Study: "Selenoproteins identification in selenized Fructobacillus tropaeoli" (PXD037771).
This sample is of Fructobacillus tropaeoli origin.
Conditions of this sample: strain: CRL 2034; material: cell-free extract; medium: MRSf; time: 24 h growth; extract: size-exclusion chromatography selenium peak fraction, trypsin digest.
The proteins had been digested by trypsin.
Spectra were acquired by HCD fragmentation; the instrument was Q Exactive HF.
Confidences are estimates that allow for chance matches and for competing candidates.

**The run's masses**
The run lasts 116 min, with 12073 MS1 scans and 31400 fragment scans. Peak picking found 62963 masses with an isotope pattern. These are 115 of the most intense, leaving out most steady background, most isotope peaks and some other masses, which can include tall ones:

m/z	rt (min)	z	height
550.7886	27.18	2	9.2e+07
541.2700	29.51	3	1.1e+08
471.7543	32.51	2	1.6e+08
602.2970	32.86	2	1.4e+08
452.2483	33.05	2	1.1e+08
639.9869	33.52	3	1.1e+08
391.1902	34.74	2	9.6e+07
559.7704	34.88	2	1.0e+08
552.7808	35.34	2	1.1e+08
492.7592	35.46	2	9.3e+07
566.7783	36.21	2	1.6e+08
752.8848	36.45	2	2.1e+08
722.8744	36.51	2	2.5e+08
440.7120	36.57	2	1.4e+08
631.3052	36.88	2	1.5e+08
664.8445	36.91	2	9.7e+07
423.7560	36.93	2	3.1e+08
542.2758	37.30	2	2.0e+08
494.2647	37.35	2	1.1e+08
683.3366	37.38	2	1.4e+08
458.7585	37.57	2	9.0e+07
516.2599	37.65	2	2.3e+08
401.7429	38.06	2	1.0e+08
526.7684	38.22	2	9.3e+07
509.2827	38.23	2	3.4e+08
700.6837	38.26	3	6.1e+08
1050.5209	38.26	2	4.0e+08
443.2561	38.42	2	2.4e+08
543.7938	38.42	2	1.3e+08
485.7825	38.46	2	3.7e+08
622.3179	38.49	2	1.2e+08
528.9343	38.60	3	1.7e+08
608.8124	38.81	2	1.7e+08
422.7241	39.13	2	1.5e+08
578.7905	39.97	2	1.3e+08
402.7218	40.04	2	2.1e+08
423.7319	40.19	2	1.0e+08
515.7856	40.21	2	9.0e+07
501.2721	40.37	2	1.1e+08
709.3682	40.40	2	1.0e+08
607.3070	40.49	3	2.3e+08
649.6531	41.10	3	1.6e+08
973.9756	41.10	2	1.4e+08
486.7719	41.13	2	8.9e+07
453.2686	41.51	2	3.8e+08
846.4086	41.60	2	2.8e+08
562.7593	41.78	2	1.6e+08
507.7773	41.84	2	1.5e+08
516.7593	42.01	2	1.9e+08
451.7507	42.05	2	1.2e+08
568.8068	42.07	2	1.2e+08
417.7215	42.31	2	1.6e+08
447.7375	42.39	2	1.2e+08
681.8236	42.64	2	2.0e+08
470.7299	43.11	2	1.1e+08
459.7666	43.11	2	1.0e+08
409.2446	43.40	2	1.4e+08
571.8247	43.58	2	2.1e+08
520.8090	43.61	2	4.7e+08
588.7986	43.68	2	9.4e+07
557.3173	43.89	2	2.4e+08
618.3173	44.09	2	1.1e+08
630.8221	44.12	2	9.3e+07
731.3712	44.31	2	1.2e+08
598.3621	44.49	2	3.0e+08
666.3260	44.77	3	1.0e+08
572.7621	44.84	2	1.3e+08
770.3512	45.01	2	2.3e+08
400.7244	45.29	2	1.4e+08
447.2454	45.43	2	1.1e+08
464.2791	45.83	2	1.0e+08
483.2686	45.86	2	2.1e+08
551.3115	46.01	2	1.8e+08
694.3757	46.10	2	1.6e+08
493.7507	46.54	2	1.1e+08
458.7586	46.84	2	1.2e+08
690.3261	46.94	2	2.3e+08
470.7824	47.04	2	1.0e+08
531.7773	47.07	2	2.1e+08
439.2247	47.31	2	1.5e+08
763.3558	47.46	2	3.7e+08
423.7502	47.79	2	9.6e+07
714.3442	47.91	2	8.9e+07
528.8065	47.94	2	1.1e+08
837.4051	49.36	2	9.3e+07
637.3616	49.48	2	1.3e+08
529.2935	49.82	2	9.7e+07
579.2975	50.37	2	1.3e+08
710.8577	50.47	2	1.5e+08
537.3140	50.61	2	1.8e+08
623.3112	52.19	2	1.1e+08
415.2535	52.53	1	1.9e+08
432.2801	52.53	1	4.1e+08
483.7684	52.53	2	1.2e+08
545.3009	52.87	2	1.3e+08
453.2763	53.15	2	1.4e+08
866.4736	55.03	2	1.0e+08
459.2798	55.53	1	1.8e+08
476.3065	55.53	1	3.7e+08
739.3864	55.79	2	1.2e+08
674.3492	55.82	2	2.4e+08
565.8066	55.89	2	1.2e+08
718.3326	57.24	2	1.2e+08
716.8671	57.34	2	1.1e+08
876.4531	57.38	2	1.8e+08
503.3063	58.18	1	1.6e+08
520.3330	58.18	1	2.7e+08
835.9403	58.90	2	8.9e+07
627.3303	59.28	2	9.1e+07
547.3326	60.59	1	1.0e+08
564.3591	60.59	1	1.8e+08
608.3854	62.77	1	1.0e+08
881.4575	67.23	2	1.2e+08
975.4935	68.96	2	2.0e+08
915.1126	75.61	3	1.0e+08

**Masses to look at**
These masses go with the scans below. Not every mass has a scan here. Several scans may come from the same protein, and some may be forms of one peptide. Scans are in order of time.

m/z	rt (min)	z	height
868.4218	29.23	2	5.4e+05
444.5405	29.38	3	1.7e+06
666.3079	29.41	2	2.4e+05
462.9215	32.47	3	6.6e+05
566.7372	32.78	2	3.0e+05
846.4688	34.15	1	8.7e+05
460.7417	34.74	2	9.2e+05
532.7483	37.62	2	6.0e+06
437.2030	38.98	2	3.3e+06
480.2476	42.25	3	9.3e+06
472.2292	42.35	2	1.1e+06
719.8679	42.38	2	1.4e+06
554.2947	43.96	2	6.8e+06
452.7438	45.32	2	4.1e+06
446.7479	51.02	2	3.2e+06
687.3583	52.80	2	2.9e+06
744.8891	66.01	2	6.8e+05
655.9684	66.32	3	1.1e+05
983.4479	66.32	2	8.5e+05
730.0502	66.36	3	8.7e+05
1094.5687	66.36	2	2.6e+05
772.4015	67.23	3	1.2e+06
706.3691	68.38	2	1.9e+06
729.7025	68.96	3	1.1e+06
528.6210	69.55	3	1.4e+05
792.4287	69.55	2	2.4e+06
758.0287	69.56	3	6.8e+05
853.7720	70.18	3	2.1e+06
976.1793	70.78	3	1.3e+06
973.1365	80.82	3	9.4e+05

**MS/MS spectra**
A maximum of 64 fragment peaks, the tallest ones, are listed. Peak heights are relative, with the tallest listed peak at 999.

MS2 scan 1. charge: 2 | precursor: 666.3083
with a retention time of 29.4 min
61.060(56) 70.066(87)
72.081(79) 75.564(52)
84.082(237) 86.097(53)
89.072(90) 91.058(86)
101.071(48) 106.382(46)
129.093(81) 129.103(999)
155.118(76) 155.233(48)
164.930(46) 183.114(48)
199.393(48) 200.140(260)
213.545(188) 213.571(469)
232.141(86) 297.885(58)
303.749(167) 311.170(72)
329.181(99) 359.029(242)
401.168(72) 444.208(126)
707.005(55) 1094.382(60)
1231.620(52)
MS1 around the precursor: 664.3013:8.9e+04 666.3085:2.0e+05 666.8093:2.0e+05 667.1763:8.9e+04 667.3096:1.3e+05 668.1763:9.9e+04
Marked peaks: y2 +GR (232.141) | b2 +AK (200.140) | b3 +E (329.181) | b4 +D (444.208) | b2-17 (183.114) | b3-18 (311.170) | P immonium (70.066) | K-17 immonium (84.082) | L/I immonium (86.097)
Best match: AKEDPSLDDEGR
ID confidence: 90%
Competing matches: -

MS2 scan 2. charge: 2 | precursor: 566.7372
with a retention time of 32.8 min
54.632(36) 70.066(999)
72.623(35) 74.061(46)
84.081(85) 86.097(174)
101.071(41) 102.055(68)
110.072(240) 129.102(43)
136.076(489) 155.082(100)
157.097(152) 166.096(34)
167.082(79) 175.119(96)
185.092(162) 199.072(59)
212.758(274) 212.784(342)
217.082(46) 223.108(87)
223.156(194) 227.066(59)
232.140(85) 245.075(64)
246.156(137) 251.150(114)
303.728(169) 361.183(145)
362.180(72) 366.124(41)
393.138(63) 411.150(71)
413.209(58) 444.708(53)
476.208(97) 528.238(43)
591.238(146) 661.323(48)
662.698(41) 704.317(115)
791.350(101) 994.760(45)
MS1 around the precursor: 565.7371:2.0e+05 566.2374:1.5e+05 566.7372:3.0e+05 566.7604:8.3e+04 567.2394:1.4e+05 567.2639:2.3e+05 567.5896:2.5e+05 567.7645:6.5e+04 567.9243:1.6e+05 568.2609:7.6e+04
Marked peaks: y1 +R (175.119) | y2 +G (232.140) | y3 +E (361.183) | y4 +D (476.208) | y5 +D (591.238) | y6 +L (704.317) | y7 +S (791.350) | y8(2+) +P (444.708) | b2 +ED (245.075) | b2-18 (227.066) | b4-18 (411.150) | a1 (102.055) | a2 (217.082) | PS-28 internal (157.097) | PS-18 internal (167.082) | PS internal (185.092) | P immonium (70.066) | L/I immonium (86.097)
Best match: EDPSLDDEGR
ID confidence: 90%
Competing matches: -

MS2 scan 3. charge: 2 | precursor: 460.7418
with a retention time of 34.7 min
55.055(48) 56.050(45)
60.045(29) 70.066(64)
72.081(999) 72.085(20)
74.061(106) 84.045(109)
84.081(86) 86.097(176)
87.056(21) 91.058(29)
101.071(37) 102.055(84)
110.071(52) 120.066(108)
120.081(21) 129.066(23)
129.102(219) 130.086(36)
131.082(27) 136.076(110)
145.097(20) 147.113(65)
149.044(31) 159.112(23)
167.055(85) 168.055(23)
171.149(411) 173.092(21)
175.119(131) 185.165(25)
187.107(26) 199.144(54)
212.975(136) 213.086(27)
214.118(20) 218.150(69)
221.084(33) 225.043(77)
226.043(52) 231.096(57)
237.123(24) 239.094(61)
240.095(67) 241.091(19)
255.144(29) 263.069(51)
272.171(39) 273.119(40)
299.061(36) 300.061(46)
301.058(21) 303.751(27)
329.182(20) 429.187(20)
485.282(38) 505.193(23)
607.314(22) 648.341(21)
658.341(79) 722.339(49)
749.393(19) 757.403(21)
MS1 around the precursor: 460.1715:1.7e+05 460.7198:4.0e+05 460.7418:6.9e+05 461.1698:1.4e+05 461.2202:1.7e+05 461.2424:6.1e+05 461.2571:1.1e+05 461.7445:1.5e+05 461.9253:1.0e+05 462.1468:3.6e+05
Marked peaks: y1 +K (147.113) | y2 +A (218.150) | y5 +M(+15.99)LE (607.314) | y6 +D (722.339) | b2 +VV (199.144) | y1-18 (129.102) | y1-17 (130.086) | y3-18 (329.182) | y6-64 (658.341) | a2 (171.149) | DM(+15.99) internal (263.069) | DM(+15.99)LE internal (505.193) | V immonium (72.081) | E-18 immonium (84.045) | K-17 immonium (84.081) | L/I immonium (86.097) | E immonium (102.055)
Best match: VVDM(+15.99)LEAK
ID confidence: 99%
Competing matches: -

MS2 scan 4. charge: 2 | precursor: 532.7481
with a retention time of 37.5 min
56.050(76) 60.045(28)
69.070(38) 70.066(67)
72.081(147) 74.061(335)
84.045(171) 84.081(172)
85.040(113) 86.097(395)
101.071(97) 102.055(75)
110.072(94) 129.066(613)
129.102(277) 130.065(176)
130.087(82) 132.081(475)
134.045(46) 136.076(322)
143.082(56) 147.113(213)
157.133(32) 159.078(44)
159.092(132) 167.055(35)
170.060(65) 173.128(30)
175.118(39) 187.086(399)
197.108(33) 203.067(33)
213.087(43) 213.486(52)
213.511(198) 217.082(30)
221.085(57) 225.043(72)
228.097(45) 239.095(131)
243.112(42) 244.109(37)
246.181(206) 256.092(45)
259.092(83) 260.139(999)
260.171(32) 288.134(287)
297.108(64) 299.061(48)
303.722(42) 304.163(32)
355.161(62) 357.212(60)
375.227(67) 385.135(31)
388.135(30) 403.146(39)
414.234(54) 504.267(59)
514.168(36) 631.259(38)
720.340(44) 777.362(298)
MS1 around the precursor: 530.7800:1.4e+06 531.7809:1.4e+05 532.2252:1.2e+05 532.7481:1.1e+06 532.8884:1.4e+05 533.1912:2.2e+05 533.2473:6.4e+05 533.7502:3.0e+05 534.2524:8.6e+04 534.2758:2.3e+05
Marked peaks: y1 +K (147.113) | y2 +V (246.181) | y3 +E (375.227) | y4 +E (504.267) | y6 +SE (720.340) | y7 +G (777.362) | b2 +TW (288.134) | y1-18 (129.102) | y1-17 (130.087) | y3-18 (357.212) | a1 (74.061) | a2 (260.139) | EEE internal (388.135) | GSEE internal (403.146) | S immonium (60.045) | V immonium (72.081) | E-18 immonium (84.045) | K-17 immonium (84.081) | E immonium (102.055) | W immonium (159.092)
Best match: TWGSEEEVK
ID confidence: 99%
Competing matches: -

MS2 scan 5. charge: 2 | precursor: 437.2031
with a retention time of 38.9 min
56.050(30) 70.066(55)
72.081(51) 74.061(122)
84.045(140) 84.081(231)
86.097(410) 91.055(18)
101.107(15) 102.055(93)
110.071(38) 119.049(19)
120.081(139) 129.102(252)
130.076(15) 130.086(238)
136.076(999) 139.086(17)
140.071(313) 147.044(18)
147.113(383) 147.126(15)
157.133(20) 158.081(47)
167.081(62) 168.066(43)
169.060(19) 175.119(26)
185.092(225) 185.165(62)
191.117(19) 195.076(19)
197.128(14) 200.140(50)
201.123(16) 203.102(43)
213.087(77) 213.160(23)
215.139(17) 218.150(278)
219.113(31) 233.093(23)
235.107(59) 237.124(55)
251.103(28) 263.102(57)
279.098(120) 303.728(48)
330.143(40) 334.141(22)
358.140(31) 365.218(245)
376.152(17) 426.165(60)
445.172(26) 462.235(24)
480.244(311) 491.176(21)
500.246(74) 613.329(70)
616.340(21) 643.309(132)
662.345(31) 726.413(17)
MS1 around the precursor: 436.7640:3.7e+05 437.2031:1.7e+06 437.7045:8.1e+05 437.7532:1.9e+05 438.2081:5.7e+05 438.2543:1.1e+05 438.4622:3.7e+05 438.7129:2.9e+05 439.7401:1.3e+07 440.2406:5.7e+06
Marked peaks: y1 +K (147.113) | y2 +A (218.150) | y3 +F (365.218) | y4 +D (480.244) | y5 +Y (643.309) | y1-18 (129.102) | y1-17 (130.086) | y2-18 (200.140) | y2-17 (201.123) | y4-18 (462.235) | b2-18 (213.087) | b3-18 (376.152) | b4-18 (491.176) | a1 (102.055) | a2 (203.102) | FA-28 internal (191.117) | FA internal (219.113) | DF-28 internal (235.107) | YD-28 internal (251.103) | DF internal (263.102) | YD internal (279.098) | DFA internal (334.141) | YDF internal (426.165) | T immonium (74.061) | E-18 immonium (84.045) | K-17 immonium (84.081) | K immonium (101.107) | F immonium (120.081) | Y immonium (136.076)
Best match: ETYDFAK
ID confidence: 99%
Competing matches: -

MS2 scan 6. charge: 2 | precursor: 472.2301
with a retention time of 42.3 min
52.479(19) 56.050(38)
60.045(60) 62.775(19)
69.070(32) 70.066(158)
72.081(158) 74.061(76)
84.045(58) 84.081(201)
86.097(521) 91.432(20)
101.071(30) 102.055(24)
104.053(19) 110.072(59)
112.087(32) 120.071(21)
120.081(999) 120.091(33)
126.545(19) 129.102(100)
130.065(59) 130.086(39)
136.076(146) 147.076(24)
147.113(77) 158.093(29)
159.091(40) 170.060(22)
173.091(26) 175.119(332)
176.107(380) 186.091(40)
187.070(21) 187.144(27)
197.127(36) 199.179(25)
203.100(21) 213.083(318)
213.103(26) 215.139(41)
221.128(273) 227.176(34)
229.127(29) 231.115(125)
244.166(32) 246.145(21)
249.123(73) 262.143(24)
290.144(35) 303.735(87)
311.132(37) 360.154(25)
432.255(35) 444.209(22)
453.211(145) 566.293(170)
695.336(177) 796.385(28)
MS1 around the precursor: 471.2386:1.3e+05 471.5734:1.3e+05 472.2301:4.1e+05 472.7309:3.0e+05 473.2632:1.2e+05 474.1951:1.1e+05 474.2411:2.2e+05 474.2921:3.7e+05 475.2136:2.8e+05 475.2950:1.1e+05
Marked peaks: y1 +R (175.119) | y2 +D (290.144) | y3 +Y (453.211) | y4 +I (566.293) | y5 +E (695.336) | y6 +T (796.385) | b2 +FT (249.123) | y1-17 (158.093) | b2-18 (231.115) | b3-18 (360.154) | a2 (221.128) | T immonium (74.061) | E-18 immonium (84.045) | L/I immonium (86.097) | E immonium (102.055) | R-17 immonium (112.087) | F immonium (120.081) | Y immonium (136.076)
Best match: FTEIYDR
ID confidence: 99%
Competing matches: -

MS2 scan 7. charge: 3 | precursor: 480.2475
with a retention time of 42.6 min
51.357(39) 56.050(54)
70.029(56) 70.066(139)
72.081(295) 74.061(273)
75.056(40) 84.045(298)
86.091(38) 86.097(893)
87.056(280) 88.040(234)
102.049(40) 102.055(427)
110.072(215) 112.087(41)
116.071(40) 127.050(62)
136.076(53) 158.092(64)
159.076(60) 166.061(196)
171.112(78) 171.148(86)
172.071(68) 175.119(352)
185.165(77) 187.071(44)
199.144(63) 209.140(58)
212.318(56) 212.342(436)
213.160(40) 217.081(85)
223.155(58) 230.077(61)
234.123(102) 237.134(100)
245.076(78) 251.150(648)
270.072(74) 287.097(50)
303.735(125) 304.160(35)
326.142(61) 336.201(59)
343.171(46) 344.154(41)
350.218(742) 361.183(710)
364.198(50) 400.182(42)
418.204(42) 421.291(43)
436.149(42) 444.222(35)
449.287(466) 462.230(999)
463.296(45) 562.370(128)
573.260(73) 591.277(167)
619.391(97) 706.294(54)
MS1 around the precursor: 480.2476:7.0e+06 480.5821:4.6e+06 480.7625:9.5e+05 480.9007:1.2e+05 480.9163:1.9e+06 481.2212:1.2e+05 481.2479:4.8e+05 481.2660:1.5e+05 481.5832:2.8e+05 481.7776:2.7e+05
Marked peaks: y1 +R (175.119) | y2 +E (304.160) | y3 +G (361.183) | y4 +T (462.230) | y5 +E (591.277) | y6 +D (706.294) | b2 +IH (251.150) | b3 +V (350.218) | b4 +V (449.287) | b5 +L (562.370) | b6 +G (619.391) | y1-17 (158.092) | y3-18 (343.171) | y3-17 (344.154) | y4-18 (444.222) | y5-18 (573.260) | a2 (223.155) | a4 (421.291) | TG internal (159.076) | LG internal (171.112) | VV-28 internal (171.148) | GN internal (172.071) | VL-28 internal (185.165) | GE internal (187.071) | VV internal (199.144) | HV-28 internal (209.140) | VL internal (213.160) | DE-28 internal (217.081) | ND internal (230.077) | HV internal (237.134) | DE internal (245.076) | GND internal (287.097) | HVV internal (336.201) | LGND internal (400.182) | V immonium (72.081) | T immonium (74.061) | E-18 immonium (84.045) | L/I immonium (86.097) | N immonium (87.056) | D immonium (88.040) | E immonium (102.055) | H immonium (110.072) | R-17 immonium (112.087)
Best match: IHVVLGNDETGER
ID confidence: 99%
Competing matches: -

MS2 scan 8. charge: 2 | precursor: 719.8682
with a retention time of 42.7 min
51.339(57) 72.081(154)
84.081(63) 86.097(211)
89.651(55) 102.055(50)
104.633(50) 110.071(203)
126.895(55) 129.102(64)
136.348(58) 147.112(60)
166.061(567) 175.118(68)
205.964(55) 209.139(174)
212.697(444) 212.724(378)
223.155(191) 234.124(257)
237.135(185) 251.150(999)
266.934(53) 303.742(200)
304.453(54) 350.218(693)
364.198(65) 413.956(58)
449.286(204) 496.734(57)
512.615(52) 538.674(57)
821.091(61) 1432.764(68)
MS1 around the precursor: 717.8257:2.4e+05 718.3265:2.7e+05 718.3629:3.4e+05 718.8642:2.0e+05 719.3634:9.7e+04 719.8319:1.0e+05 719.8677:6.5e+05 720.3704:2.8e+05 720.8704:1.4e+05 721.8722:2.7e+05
The same neutral mass as scan 7, at another charge and at about the same time. Shared peaks include scan 7's b2, b3, b4 and y1.
Marked peaks: y1 +R (175.118) | b2 +IH (251.150) | b3 +V (350.218) | b4 +V (449.286) | a2 (223.155) | HV-28 internal (209.139) | HV internal (237.135) | V immonium (72.081) | L/I immonium (86.097) | E immonium (102.055) | H immonium (110.071)
Best match: IHVVLGNDETGER
ID confidence: 90%
Competing matches: -

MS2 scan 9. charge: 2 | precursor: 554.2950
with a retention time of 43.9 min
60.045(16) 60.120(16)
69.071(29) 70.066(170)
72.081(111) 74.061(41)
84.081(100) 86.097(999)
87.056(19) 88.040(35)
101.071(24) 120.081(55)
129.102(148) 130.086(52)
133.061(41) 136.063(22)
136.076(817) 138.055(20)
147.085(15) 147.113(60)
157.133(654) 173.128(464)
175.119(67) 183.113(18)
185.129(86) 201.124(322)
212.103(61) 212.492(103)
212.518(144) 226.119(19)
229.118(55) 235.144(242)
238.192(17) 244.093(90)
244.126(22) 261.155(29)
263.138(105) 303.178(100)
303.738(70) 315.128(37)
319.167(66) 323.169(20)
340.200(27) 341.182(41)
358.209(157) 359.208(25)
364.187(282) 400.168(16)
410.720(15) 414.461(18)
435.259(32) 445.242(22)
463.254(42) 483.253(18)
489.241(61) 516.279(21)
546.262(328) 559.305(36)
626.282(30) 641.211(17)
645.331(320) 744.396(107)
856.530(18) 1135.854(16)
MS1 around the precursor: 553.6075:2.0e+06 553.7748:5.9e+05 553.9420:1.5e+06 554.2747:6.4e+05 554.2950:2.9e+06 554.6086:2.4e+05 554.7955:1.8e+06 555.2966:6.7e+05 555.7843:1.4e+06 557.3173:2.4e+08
Marked peaks: y1 +R (175.119) | y2 +Q (303.178) | y4 +GE (489.241) | y5 +G (546.262) | y6 +V (645.331) | y6(2+) (323.169) | y7 +V (744.396) | b2 +SL (201.124) | b3 +Y (364.187) | b4 +V (463.254) | b2-18 (183.113) | b4-18 (445.242) | a1 (60.045) | a2 (173.128) | a4 (435.259) | YV-28 internal (235.144) | GGE internal (244.093) | YV internal (263.138) | GEQ internal (315.128) | V immonium (72.081) | L/I immonium (86.097) | Q immonium (101.071) | Y immonium (136.076)
Best match: SLYVVGGEQR
ID confidence: 99%
Competing matches: -

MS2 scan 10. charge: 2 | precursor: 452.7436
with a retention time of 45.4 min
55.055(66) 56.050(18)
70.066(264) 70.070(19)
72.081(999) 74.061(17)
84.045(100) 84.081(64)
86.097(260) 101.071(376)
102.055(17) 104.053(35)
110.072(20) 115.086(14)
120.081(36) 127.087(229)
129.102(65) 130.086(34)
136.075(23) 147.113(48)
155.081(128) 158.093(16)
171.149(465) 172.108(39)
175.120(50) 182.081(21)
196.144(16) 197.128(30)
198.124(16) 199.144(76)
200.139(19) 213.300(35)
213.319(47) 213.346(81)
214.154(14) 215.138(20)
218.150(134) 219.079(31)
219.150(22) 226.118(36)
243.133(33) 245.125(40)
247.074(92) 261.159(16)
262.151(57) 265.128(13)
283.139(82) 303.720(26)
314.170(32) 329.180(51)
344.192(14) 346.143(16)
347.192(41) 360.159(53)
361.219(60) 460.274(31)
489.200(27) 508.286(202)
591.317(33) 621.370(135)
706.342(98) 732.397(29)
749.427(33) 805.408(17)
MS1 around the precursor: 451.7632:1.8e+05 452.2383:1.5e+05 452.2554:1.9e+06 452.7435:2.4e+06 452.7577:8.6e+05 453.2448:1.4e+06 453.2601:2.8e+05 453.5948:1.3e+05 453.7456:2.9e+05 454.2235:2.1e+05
Relative to scan 3, the neutral mass is about 16.00 Da lighter. Recurring here: that scan's b2, y1 and y2. Moved by the same mass: that scan's y5 to 591.317, y6 to 706.342.
Marked peaks: y1 +K (147.113) | y2 +A (218.150) | y3 +E (347.192) | y4 +L (460.274) | y5 +M (591.317) | y6 +D (706.342) | y7 +V (805.408) | b2 +VV (199.144) | b3 +D (314.170) | y1-18 (129.102) | y1-17 (130.086) | y2-18 (200.139) | y3-18 (329.180) | a2 (171.149) | LE-28 internal (215.138) | DM-28 internal (219.079) | LE internal (243.133) | DM internal (247.074) | VDM internal (346.143) | DML internal (360.159) | DMLE internal (489.200) | V immonium (72.081) | E-18 immonium (84.045) | K-17 immonium (84.081) | L/I immonium (86.097) | E immonium (102.055) | M immonium (104.053)
Best match: VVDMLEAK
ID confidence: 99%
Competing matches: -
Apparently also in the isolation window: GPQIFVSR, charge 2, m/z 452.26; its peaks: b2 (155.081) | y1 (175.120) | y2 (262.151) | b3 (283.139) | y3 (361.219) | y4 (508.286) | y5 (621.370) | y6 (749.427)

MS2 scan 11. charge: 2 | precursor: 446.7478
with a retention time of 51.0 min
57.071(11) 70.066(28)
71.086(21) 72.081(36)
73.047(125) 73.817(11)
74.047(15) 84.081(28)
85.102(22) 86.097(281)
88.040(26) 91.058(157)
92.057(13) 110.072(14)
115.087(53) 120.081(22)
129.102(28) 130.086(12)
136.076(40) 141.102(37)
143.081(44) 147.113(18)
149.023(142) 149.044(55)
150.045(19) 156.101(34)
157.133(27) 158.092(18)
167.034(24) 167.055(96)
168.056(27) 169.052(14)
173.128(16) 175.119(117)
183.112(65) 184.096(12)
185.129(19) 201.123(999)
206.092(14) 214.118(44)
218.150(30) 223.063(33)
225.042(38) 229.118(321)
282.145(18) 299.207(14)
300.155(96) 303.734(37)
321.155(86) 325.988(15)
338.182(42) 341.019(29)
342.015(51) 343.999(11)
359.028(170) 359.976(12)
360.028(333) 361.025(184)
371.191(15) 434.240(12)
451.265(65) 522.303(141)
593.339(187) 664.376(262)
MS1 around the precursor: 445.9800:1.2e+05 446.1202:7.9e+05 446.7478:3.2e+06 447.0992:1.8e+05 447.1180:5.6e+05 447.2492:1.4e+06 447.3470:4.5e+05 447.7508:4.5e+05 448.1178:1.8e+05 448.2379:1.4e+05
Marked peaks: y1 +R (175.119) | y2 +Y (338.182) | y3 +I (451.265) | y4 +A (522.303) | y5 +A (593.339) | y6 +A (664.376) | b2 +DL (229.118) | b3 +A (300.155) | b4 +A (371.191) | y1-17 (158.092) | y2-17 (321.155) | y3-17 (434.240) | b3-18 (282.145) | a1 (88.040) | a2 (201.123) | AA-28 internal (115.087) | AA internal (143.081) | LA-28 internal (157.133) | LA internal (185.129) | AAA internal (214.118) | L/I immonium (86.097) | Y immonium (136.076)
Best match: DLAAAIYR
ID confidence: 99%
Competing matches: -

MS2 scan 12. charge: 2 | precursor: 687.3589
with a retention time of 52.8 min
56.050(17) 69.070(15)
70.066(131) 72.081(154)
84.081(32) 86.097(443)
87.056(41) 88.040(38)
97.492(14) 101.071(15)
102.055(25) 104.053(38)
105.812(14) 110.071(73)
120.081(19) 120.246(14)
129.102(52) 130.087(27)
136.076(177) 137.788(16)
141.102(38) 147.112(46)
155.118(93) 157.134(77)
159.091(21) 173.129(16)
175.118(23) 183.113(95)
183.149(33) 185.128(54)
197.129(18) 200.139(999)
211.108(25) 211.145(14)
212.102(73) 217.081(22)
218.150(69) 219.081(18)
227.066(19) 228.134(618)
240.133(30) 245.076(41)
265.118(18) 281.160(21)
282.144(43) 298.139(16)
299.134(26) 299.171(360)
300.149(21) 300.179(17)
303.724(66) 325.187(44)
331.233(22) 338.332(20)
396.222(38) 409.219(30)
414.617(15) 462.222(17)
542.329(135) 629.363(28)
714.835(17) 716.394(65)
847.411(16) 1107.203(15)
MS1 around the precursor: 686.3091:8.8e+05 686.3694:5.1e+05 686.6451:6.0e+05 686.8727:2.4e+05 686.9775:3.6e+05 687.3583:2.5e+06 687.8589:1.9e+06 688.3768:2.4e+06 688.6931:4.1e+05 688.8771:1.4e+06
Marked peaks: y1 +K (147.112) | y2 +A (218.150) | y3 +I (331.233) | y5 +PN (542.329) | y6 +S (629.363) | y7 +S (716.394) | b2 +NI (228.134) | b3 +A (299.171) | y1-18 (129.102) | y1-17 (130.087) | b2-17 (211.108) | b3-18 (281.160) | b3-17 (282.144) | a1 (87.056) | a2 (200.139) | IA-28 internal (157.134) | IA internal (185.128) | PN internal (212.102) | MS internal (219.081) | SPN internal (299.134) | PNI internal (325.187) | PNIA internal (396.222) | P immonium (70.066) | K-17 immonium (84.081) | L/I immonium (86.097) | D immonium (88.040) | M immonium (104.053)
Best match: NIALDMSSPNIAK
ID confidence: 99%
Competing matches: -

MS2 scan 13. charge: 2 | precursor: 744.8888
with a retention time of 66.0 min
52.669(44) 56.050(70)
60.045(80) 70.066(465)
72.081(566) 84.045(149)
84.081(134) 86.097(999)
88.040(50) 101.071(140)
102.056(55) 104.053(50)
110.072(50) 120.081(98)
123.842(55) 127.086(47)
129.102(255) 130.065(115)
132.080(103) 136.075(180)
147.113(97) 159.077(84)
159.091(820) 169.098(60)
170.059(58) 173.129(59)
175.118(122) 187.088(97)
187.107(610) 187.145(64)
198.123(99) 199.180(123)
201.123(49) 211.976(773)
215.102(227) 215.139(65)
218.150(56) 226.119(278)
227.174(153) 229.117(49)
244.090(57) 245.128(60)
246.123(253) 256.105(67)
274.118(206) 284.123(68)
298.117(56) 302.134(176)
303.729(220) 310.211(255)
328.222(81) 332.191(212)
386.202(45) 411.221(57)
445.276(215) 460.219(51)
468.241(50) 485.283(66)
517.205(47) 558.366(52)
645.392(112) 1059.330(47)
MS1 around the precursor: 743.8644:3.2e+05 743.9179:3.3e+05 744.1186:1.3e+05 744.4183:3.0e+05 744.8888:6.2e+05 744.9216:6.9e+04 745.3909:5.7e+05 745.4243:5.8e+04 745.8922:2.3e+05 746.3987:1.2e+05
Marked peaks: y1 +K (147.113) | y2 +A (218.150) | y3 +N (332.191) | y4 +L (445.276) | y5 +I (558.366) | y6 +S (645.392) | b2 +DV (215.102) | b3 +S (302.134) | y1-18 (129.102) | y2-17 (201.123) | b3-18 (284.123) | a1 (88.040) | a2 (187.107) | IL-28 internal (199.180) | IL internal (227.174) | DI internal (229.117) | QD internal (244.090) | SW-28 internal (246.123) | SW-18 internal (256.105) | SW internal (274.118) | SWQD internal (517.205) | S immonium (60.045) | V immonium (72.081) | Q-17 immonium (84.045) | K-17 immonium (84.081) | L/I immonium (86.097) | Q immonium (101.071) | W immonium (159.091)
Best match: DVSWQDISILNAK
ID confidence: 99%
Competing matches: -

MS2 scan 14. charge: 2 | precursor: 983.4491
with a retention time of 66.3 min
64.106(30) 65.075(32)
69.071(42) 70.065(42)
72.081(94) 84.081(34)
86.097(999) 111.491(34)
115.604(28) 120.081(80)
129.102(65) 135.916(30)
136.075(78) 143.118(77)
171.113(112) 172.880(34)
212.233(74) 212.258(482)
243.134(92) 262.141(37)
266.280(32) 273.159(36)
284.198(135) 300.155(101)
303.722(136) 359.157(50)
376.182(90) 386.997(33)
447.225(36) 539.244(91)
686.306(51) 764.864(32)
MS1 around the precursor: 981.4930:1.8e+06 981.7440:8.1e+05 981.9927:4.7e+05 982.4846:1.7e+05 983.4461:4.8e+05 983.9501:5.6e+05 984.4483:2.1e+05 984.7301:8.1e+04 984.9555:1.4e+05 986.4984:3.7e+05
Marked peaks: y2 +DK (262.141) | y3 +N (376.182) | y4 +Y (539.244) | y5 +F (686.306) | b2 +LG (171.113) | b3 +I (284.198) | y1-18 (129.102) | y3-17 (359.157) | a2 (143.118) | IE internal (243.134) | GIE internal (300.155) | GIEF internal (447.225) | K-17 immonium (84.081) | L/I immonium (86.097) | F immonium (120.081) | Y immonium (136.075)
Best match: LGIEFDSFNGEAFYNDK
ID confidence: 90%
Competing matches: -

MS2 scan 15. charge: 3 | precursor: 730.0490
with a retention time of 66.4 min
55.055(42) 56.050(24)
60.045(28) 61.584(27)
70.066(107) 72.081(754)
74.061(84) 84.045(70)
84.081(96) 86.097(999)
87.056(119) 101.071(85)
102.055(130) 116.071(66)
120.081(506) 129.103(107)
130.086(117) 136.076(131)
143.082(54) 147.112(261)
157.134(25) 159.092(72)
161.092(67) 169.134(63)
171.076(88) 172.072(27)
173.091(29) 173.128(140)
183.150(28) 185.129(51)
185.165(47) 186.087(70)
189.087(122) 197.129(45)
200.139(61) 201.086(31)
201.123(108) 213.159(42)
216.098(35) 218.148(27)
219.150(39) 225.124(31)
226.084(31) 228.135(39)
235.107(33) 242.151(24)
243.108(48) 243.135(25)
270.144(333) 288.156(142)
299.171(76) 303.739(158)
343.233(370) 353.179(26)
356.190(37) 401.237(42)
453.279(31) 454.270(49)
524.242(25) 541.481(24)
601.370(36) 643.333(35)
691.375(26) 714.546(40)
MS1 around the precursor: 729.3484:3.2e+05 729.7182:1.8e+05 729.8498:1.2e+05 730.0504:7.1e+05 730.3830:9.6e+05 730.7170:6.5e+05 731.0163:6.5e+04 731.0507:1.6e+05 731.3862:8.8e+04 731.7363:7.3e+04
Marked peaks: y1 +K (147.112) | y1(2+) (74.061) | y3 +PV (343.233) | y6 +GYQ (691.375) | b2 +ST (189.087) | b3 +V (288.156) | b4 +I (401.237) | b7 +GNA (643.333) | y1-18 (129.103) | y1-17 (130.086) | y4-18 (453.279) | y4-17 (454.270) | b2-18 (171.076) | b3-18 (270.144) | a1 (60.045) | a2 (161.092) | AL-28 internal (157.134) | PV-28 internal (169.134) | GN internal (172.072) | AE-28 internal (173.091) | TV-28 internal (173.128) | AL internal (185.129) | VI-28 internal (185.165) | NA internal (186.087) | PV internal (197.129) | NL-28 internal (200.139) | AE internal (201.086) | TV internal (201.123) | VI internal (213.159) | NL internal (228.135) | GNA internal (243.108) | NAL internal (299.171) | IGNA internal (356.190) | P immonium (70.066) | V immonium (72.081) | E-18 immonium (84.045) | K-17 immonium (84.081) | L/I immonium (86.097) | N immonium (87.056) | Q immonium (101.071) | E immonium (102.055) | Y immonium (136.076)
Best match: STVIGNALANLAEENGYQPVK
ID confidence: 90%
Competing matches: -

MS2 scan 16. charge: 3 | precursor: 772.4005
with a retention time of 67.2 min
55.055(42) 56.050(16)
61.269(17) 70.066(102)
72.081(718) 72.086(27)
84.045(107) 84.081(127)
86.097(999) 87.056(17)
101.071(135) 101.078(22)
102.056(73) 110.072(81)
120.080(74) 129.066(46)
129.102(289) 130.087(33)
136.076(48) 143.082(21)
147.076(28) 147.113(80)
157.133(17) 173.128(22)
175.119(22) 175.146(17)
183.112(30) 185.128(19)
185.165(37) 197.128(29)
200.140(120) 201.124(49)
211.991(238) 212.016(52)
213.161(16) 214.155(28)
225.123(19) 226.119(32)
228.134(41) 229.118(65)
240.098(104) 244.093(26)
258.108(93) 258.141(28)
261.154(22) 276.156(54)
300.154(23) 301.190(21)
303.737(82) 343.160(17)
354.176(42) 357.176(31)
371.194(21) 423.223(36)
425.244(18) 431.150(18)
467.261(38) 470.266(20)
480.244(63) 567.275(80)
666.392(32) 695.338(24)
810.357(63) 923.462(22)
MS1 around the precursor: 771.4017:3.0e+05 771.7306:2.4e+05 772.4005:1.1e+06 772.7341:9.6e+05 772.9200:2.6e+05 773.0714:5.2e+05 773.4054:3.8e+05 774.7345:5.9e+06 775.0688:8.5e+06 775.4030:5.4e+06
Marked peaks: y1 +K (147.113) | y2 +E (276.156) | y3 +F (423.223) | y4 +G (480.244) | y5 +S (567.275) | y6 +Q (695.338) | y7 +D (810.357) | y8 +I (923.462) | b2 +KA (200.140) | b4 +PQ (425.244) | b6 +QI (666.392) | y1-18 (129.102) | y1-17 (130.087) | y2-18 (258.141) | b2-17 (183.112) | AA internal (143.082) | IA-28 internal (157.133) | IA internal (185.128) | LV-28 internal (185.165) | DL-28 internal (201.124) | LV internal (213.161) | PQ internal (226.119) | DL internal (229.118) | EQ-18 internal (240.098) | DQ internal (244.093) | EQ internal (258.108) | ADL internal (300.154) | PQQ internal (354.176) | VEQ internal (357.176) | EQI internal (371.194) | PQQI internal (467.261) | P immonium (70.066) | V immonium (72.081) | E-18 immonium (84.045) | K-17 immonium (84.081) | L/I immonium (86.097) | Q immonium (101.071) | E immonium (102.056) | F immonium (120.080)
Best match: KAPQQIAADLVEQIDQSGFEK
ID confidence: 99%
Competing matches: -

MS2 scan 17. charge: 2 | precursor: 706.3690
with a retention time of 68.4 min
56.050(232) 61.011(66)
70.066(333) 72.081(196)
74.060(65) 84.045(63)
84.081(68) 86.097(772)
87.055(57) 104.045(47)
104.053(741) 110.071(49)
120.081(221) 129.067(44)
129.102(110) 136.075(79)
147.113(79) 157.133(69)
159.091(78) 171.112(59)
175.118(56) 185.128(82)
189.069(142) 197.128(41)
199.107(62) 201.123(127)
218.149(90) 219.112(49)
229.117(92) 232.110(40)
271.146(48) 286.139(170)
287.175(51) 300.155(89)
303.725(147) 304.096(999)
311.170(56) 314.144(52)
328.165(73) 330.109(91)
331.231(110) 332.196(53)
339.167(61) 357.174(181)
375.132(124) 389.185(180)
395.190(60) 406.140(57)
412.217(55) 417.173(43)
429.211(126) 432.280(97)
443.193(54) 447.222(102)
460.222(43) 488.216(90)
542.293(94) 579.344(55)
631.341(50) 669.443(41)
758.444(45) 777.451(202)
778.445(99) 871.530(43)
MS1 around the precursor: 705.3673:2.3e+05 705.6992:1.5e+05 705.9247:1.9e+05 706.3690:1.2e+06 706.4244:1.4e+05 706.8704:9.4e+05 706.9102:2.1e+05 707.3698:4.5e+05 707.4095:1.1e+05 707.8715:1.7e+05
Marked peaks: y1 +K (147.113) | y2 +A (218.149) | y3 +L (331.231) | y4 +T (432.280) | y5 +F (579.344) | y7 +PT (777.451) | b2 +MG (189.069) | b3 +D (304.096) | b4 +L (417.173) | b5 +A (488.216) | y1-18 (129.102) | y2-17 (201.123) | a4 (389.185) | a5 (460.222) | LA-28 internal (157.133) | PT-28 internal (171.112) | LA internal (185.128) | PT internal (199.107) | AF internal (219.112) | DL internal (229.117) | GDL internal (286.139) | DLA internal (300.155) | LAF internal (332.196) | GDLA internal (357.174) | DLAF internal (447.222) | PTFTLA internal (631.341) | P immonium (70.066) | T immonium (74.060) | K-17 immonium (84.081) | L/I immonium (86.097) | M immonium (104.053) | F immonium (120.081)
Best match: MGDLAFPTFTLAK
ID confidence: 99%
Competing matches: -

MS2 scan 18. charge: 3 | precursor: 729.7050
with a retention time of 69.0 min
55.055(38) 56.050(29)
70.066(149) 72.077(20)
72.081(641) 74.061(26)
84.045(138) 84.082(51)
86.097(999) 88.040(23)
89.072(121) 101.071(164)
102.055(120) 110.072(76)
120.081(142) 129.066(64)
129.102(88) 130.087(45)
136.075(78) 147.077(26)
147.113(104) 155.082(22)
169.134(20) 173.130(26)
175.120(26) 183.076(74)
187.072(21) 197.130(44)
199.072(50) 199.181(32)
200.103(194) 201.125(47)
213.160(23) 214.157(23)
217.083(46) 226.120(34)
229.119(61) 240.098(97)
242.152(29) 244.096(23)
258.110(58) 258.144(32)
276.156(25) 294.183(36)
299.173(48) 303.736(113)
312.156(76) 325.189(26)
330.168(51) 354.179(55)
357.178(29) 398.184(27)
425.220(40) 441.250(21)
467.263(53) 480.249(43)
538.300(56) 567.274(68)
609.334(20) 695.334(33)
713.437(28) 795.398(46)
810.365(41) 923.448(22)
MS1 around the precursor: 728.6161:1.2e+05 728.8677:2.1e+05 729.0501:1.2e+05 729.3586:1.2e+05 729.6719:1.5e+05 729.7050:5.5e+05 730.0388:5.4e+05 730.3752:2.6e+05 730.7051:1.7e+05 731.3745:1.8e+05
Relative to scan 16, the neutral mass is about 128.09 Da lighter. Shared peaks include that scan's y1, y2, y4, y5, y6, y7 and y8. Shifted by that mass: scan 16's b6 to 538.300 (b5 here).
Marked peaks: y1 +K (147.113) | y1(2+) (74.061) | y2 +E (276.156) | y4 +GF (480.249) | y5 +S (567.274) | y6 +Q (695.334) | y7 +D (810.365) | y8 +I (923.448) | b4 (425.220) | b5 +I (538.300) | b6 +A (609.334) | b8 +AD (795.398) | y1-18 (129.102) | y1-17 (130.087) | y2-18 (258.144) | AD internal (187.072) | DL-28 internal (201.125) | LV internal (213.160) | QI-28 internal (214.157) | PQ internal (226.120) | DL internal (229.119) | EQ-18 internal (240.098) | QI internal (242.152) | EQ internal (258.110) | PQQ internal (354.179) | VEQ internal (357.178) | PQQI internal (467.263) | P immonium (70.066) | V immonium (72.081) | E-18 immonium (84.045) | K-17 immonium (84.082) | L/I immonium (86.097) | D immonium (88.040) | Q immonium (101.071) | E immonium (102.055) | F immonium (120.081)
Best match: APQQIAADLVEQIDQSGFEK
ID confidence: 95%
Competing matches: AQPQIAADLVEQIDQSGFEK, 5%
These differ by one swap of neighbours.

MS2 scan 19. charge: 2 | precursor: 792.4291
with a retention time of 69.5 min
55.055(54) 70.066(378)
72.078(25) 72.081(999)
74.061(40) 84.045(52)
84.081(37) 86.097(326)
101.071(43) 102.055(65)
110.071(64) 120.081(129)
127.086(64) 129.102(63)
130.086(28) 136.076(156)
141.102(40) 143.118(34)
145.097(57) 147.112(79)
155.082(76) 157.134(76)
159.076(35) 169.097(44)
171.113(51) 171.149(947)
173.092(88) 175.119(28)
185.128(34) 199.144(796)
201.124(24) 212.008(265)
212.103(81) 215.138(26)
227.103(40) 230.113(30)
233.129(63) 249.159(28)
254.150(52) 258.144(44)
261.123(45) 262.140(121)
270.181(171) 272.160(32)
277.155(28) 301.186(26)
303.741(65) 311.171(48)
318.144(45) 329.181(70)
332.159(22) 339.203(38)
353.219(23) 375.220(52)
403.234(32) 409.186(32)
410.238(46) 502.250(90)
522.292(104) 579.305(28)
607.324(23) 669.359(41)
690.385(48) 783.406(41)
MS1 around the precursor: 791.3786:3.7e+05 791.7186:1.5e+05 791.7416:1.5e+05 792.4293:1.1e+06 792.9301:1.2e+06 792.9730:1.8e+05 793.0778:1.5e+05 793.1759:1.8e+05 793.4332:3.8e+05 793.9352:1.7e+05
Marked peaks: y1 +K (147.112) | y2 +D (262.140) | y3 +L (375.220) | y4 +F (522.292) | y5 +F (669.359) | y6 +N (783.406) | y10(2+) (607.324) | b2 +VV (199.144) | b3 +A (270.181) | y1-18 (129.102) | y1-17 (130.086) | b4-18 (353.219) | b5-18 (410.238) | a2 (171.149) | GP-28 internal (127.086) | VA-28 internal (143.118) | AT-28 internal (145.097) | GP internal (155.082) | TG internal (159.076) | VA internal (171.113) | AT internal (173.092) | ATG-18 internal (212.103) | ATG internal (230.113) | PY-28 internal (233.129) | YI-28 internal (249.159) | VAT-18 internal (254.150) | PY internal (261.123) | VAT internal (272.160) | YI internal (277.155) | GPY internal (318.144) | VATG internal (329.181) | NFF internal (409.186) | P immonium (70.066) | V immonium (72.081) | T immonium (74.061) | K-17 immonium (84.081) | L/I immonium (86.097) | F immonium (120.081) | Y immonium (136.076)
Best match: VVATGPYINFFLDK
ID confidence: 99%
Competing matches: -

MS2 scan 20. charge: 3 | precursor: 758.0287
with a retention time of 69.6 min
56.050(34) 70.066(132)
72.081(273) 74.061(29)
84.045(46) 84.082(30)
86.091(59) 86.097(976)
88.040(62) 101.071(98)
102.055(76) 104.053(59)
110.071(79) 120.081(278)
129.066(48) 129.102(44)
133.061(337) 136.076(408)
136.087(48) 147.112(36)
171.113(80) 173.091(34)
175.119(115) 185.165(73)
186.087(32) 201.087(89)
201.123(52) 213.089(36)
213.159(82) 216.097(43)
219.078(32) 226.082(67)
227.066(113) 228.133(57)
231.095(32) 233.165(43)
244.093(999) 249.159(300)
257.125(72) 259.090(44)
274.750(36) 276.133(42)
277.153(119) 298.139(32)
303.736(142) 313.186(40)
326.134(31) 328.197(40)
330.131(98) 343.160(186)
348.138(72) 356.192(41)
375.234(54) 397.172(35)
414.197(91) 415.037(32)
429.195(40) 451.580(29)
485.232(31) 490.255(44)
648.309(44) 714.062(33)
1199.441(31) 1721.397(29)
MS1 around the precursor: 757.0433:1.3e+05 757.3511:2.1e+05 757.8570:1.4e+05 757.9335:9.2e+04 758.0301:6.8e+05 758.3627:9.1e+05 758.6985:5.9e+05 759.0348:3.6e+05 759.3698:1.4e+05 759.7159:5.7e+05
Marked peaks: y1 +R (175.119) | y5 (648.309) | b2 +DQ (244.093) | b3 +V (343.160) | b4 +A (414.197) | b2-18 (226.082) | b2-17 (227.066) | b3-17 (326.134) | b4-17 (397.172) | a1 (88.040) | a2 (216.097) | GA internal (129.066) | VA internal (171.113) | AE-28 internal (173.091) | GAG internal (186.087) | AE internal (201.087) | QV internal (228.133) | EE-28 internal (231.095) | GAGA internal (257.125) | EE internal (259.090) | AEE internal (330.131) | VAEE internal (429.195) | V immonium (72.081) | E-18 immonium (84.045) | L/I immonium (86.097) | Q immonium (101.071) | E immonium (102.055) | M immonium (104.053) | H immonium (110.071) | F immonium (120.081)
Best match: DQVAEEVGAGAVVFHDLMNDR
ID confidence: 65%
Competing matches: something else, 35%

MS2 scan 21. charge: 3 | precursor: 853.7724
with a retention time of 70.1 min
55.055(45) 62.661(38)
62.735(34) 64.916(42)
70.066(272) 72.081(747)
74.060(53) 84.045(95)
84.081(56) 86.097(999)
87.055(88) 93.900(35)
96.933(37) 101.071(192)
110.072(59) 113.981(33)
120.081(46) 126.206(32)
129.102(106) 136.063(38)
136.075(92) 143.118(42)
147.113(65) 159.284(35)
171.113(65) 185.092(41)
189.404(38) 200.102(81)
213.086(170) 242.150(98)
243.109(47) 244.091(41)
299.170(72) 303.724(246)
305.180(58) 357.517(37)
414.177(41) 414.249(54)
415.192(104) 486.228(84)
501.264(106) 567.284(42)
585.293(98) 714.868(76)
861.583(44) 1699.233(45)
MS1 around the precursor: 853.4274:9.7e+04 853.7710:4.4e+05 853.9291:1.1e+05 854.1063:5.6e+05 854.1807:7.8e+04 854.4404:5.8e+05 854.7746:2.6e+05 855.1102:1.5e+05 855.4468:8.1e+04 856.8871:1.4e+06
Marked peaks: y1 +K (147.113) | y1(2+) (74.060) | y3 +AS (305.180) | b4 (415.192) | b5 +A (486.228) | b6 +V (585.293) | y1-18 (129.102) | b6-18 (567.284) | AV-28 internal (143.118) | AV internal (171.113) | PD-28 internal (185.092) | QA internal (200.102) | PD internal (213.086) | LQ internal (242.150) | NQ internal (243.109) | QAV internal (299.170) | P immonium (70.066) | V immonium (72.081) | E-18 immonium (84.045) | K-17 immonium (84.081) | L/I immonium (86.097) | N immonium (87.055) | Q immonium (101.071)
Best match: ATNQAVTSALQAVLPDMTAEEIASK
ID confidence: 25%
Competing matches: something else, 75%

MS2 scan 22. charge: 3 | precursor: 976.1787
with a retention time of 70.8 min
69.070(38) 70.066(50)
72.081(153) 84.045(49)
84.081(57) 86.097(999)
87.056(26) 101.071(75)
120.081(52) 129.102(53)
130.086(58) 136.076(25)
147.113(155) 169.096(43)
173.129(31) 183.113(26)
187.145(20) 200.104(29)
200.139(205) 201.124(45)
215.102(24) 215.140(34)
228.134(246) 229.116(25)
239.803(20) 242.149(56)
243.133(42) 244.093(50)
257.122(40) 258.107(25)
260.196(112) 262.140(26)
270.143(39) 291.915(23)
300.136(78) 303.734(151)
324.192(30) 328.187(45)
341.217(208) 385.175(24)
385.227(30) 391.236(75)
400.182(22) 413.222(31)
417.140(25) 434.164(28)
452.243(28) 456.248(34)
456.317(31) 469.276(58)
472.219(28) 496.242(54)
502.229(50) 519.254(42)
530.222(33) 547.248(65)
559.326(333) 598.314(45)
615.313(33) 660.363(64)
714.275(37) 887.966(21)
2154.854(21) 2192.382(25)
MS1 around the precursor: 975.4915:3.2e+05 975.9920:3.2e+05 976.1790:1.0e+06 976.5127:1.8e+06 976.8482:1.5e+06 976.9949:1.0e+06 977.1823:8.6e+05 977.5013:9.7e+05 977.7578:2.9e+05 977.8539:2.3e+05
Marked peaks: y1 +K (147.113) | y2 +I (260.196) | y3 +M (391.236) | y5 +PA (559.326) | b2 +NL (228.134) | b3 +L (341.217) | b4 +Q (469.276) | b5 +E (598.314) | y1-18 (129.102) | y1-17 (130.086) | b3-17 (324.192) | a1 (87.056) | a2 (200.139) | PA internal (169.096) | LS-28 internal (173.129) | LS-18 internal (183.113) | LT-28 internal (187.145) | AQ internal (200.104) | LS internal (201.124) | VD internal (215.102) | LT internal (215.140) | DL internal (229.116) | LQ internal (242.149) | NE internal (244.093) | QGA internal (257.122) | QE internal (258.107) | TPA internal (270.143) | PAM internal (300.136) | IVD internal (328.187) | PAMI internal (413.222) | P immonium (70.066) | V immonium (72.081) | E-18 immonium (84.045) | K-17 immonium (84.081) | L/I immonium (86.097) | Q immonium (101.071)
Best match: NLLQESQGAQIVDLSSINENLTPAMIK
ID confidence: 90%
Competing matches: -

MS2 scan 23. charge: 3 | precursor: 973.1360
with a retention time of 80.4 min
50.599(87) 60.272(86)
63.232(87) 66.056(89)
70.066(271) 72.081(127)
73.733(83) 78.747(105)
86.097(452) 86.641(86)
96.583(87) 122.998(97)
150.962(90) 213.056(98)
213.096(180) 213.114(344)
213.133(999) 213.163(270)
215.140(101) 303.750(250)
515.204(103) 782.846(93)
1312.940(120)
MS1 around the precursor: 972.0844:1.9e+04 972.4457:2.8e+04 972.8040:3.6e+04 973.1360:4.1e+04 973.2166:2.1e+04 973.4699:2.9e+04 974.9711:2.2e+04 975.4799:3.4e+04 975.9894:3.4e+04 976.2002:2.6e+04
Marked peaks: no assignments
Best match: not identified

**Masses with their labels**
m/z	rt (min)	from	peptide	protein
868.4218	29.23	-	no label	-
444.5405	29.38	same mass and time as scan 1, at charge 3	AKEDPSLDDEGR	argS
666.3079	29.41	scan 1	AKEDPSLDDEGR	argS
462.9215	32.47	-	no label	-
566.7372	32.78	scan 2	EDPSLDDEGR	argS
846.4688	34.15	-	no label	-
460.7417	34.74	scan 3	VVDM(+15.99)LEAK	argS
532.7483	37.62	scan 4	TWGSEEEVK	argS
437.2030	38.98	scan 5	ETYDFAK	argS
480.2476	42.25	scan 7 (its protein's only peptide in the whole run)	IHVVLGNDETGER	rpmG (rests on one peptide)
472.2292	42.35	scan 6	FTEIYDR	argS
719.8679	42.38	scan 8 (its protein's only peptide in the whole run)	IHVVLGNDETGER	rpmG (rests on one peptide)
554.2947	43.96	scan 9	SLYVVGGEQR	argS
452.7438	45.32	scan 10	VVDMLEAK	argS
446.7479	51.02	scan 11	DLAAAIYR	argS
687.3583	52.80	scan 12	NIALDMSSPNIAK	argS
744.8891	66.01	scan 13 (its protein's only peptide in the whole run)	DVSWQDISILNAK	acpS (rests on one peptide)
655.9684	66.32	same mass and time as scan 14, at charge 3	LGIEFDSFNGEAFYNDK	argS
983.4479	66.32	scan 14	LGIEFDSFNGEAFYNDK	argS
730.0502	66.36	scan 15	STVIGNALANLAEENGYQPVK	argS
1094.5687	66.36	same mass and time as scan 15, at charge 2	STVIGNALANLAEENGYQPVK	argS
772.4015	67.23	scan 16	KAPQQIAADLVEQIDQSGFEK	argS
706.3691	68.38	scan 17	MGDLAFPTFTLAK	argS
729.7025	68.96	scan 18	APQQIAADLVEQIDQSGFEK	argS
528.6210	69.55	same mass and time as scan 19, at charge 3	VVATGPYINFFLDK	argS
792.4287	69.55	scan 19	VVATGPYINFFLDK	argS
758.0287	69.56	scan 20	DQVAEEVGAGAVVFHDLMNDR (uncertain)	a variant or close relative of argS, if the peptide is right
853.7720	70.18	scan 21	ATNQAVTSALQAVLPDMTAEEIASK (only a guess)	argS, if the peptide is right
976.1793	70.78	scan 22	NLLQESQGAQIVDLSSINENLTPAMIK	argS
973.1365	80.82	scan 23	no label	-

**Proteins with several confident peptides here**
- Scans 1, 2, 3, 4, 5, 6, 9, 10, 11, 12, 14, 15, 16, 17, 18, 19 and 22: 16 peptides of Arginine--tRNA ligase (argS, A0ABM9MSD0). These scans cover residues 35-47, 51-85, 113-125, 134-154, 174-182, 200-211, 239-262, 266-300, 312-319 and 321-337 of its 563 residues. Scans 20 and 21 may belong here too.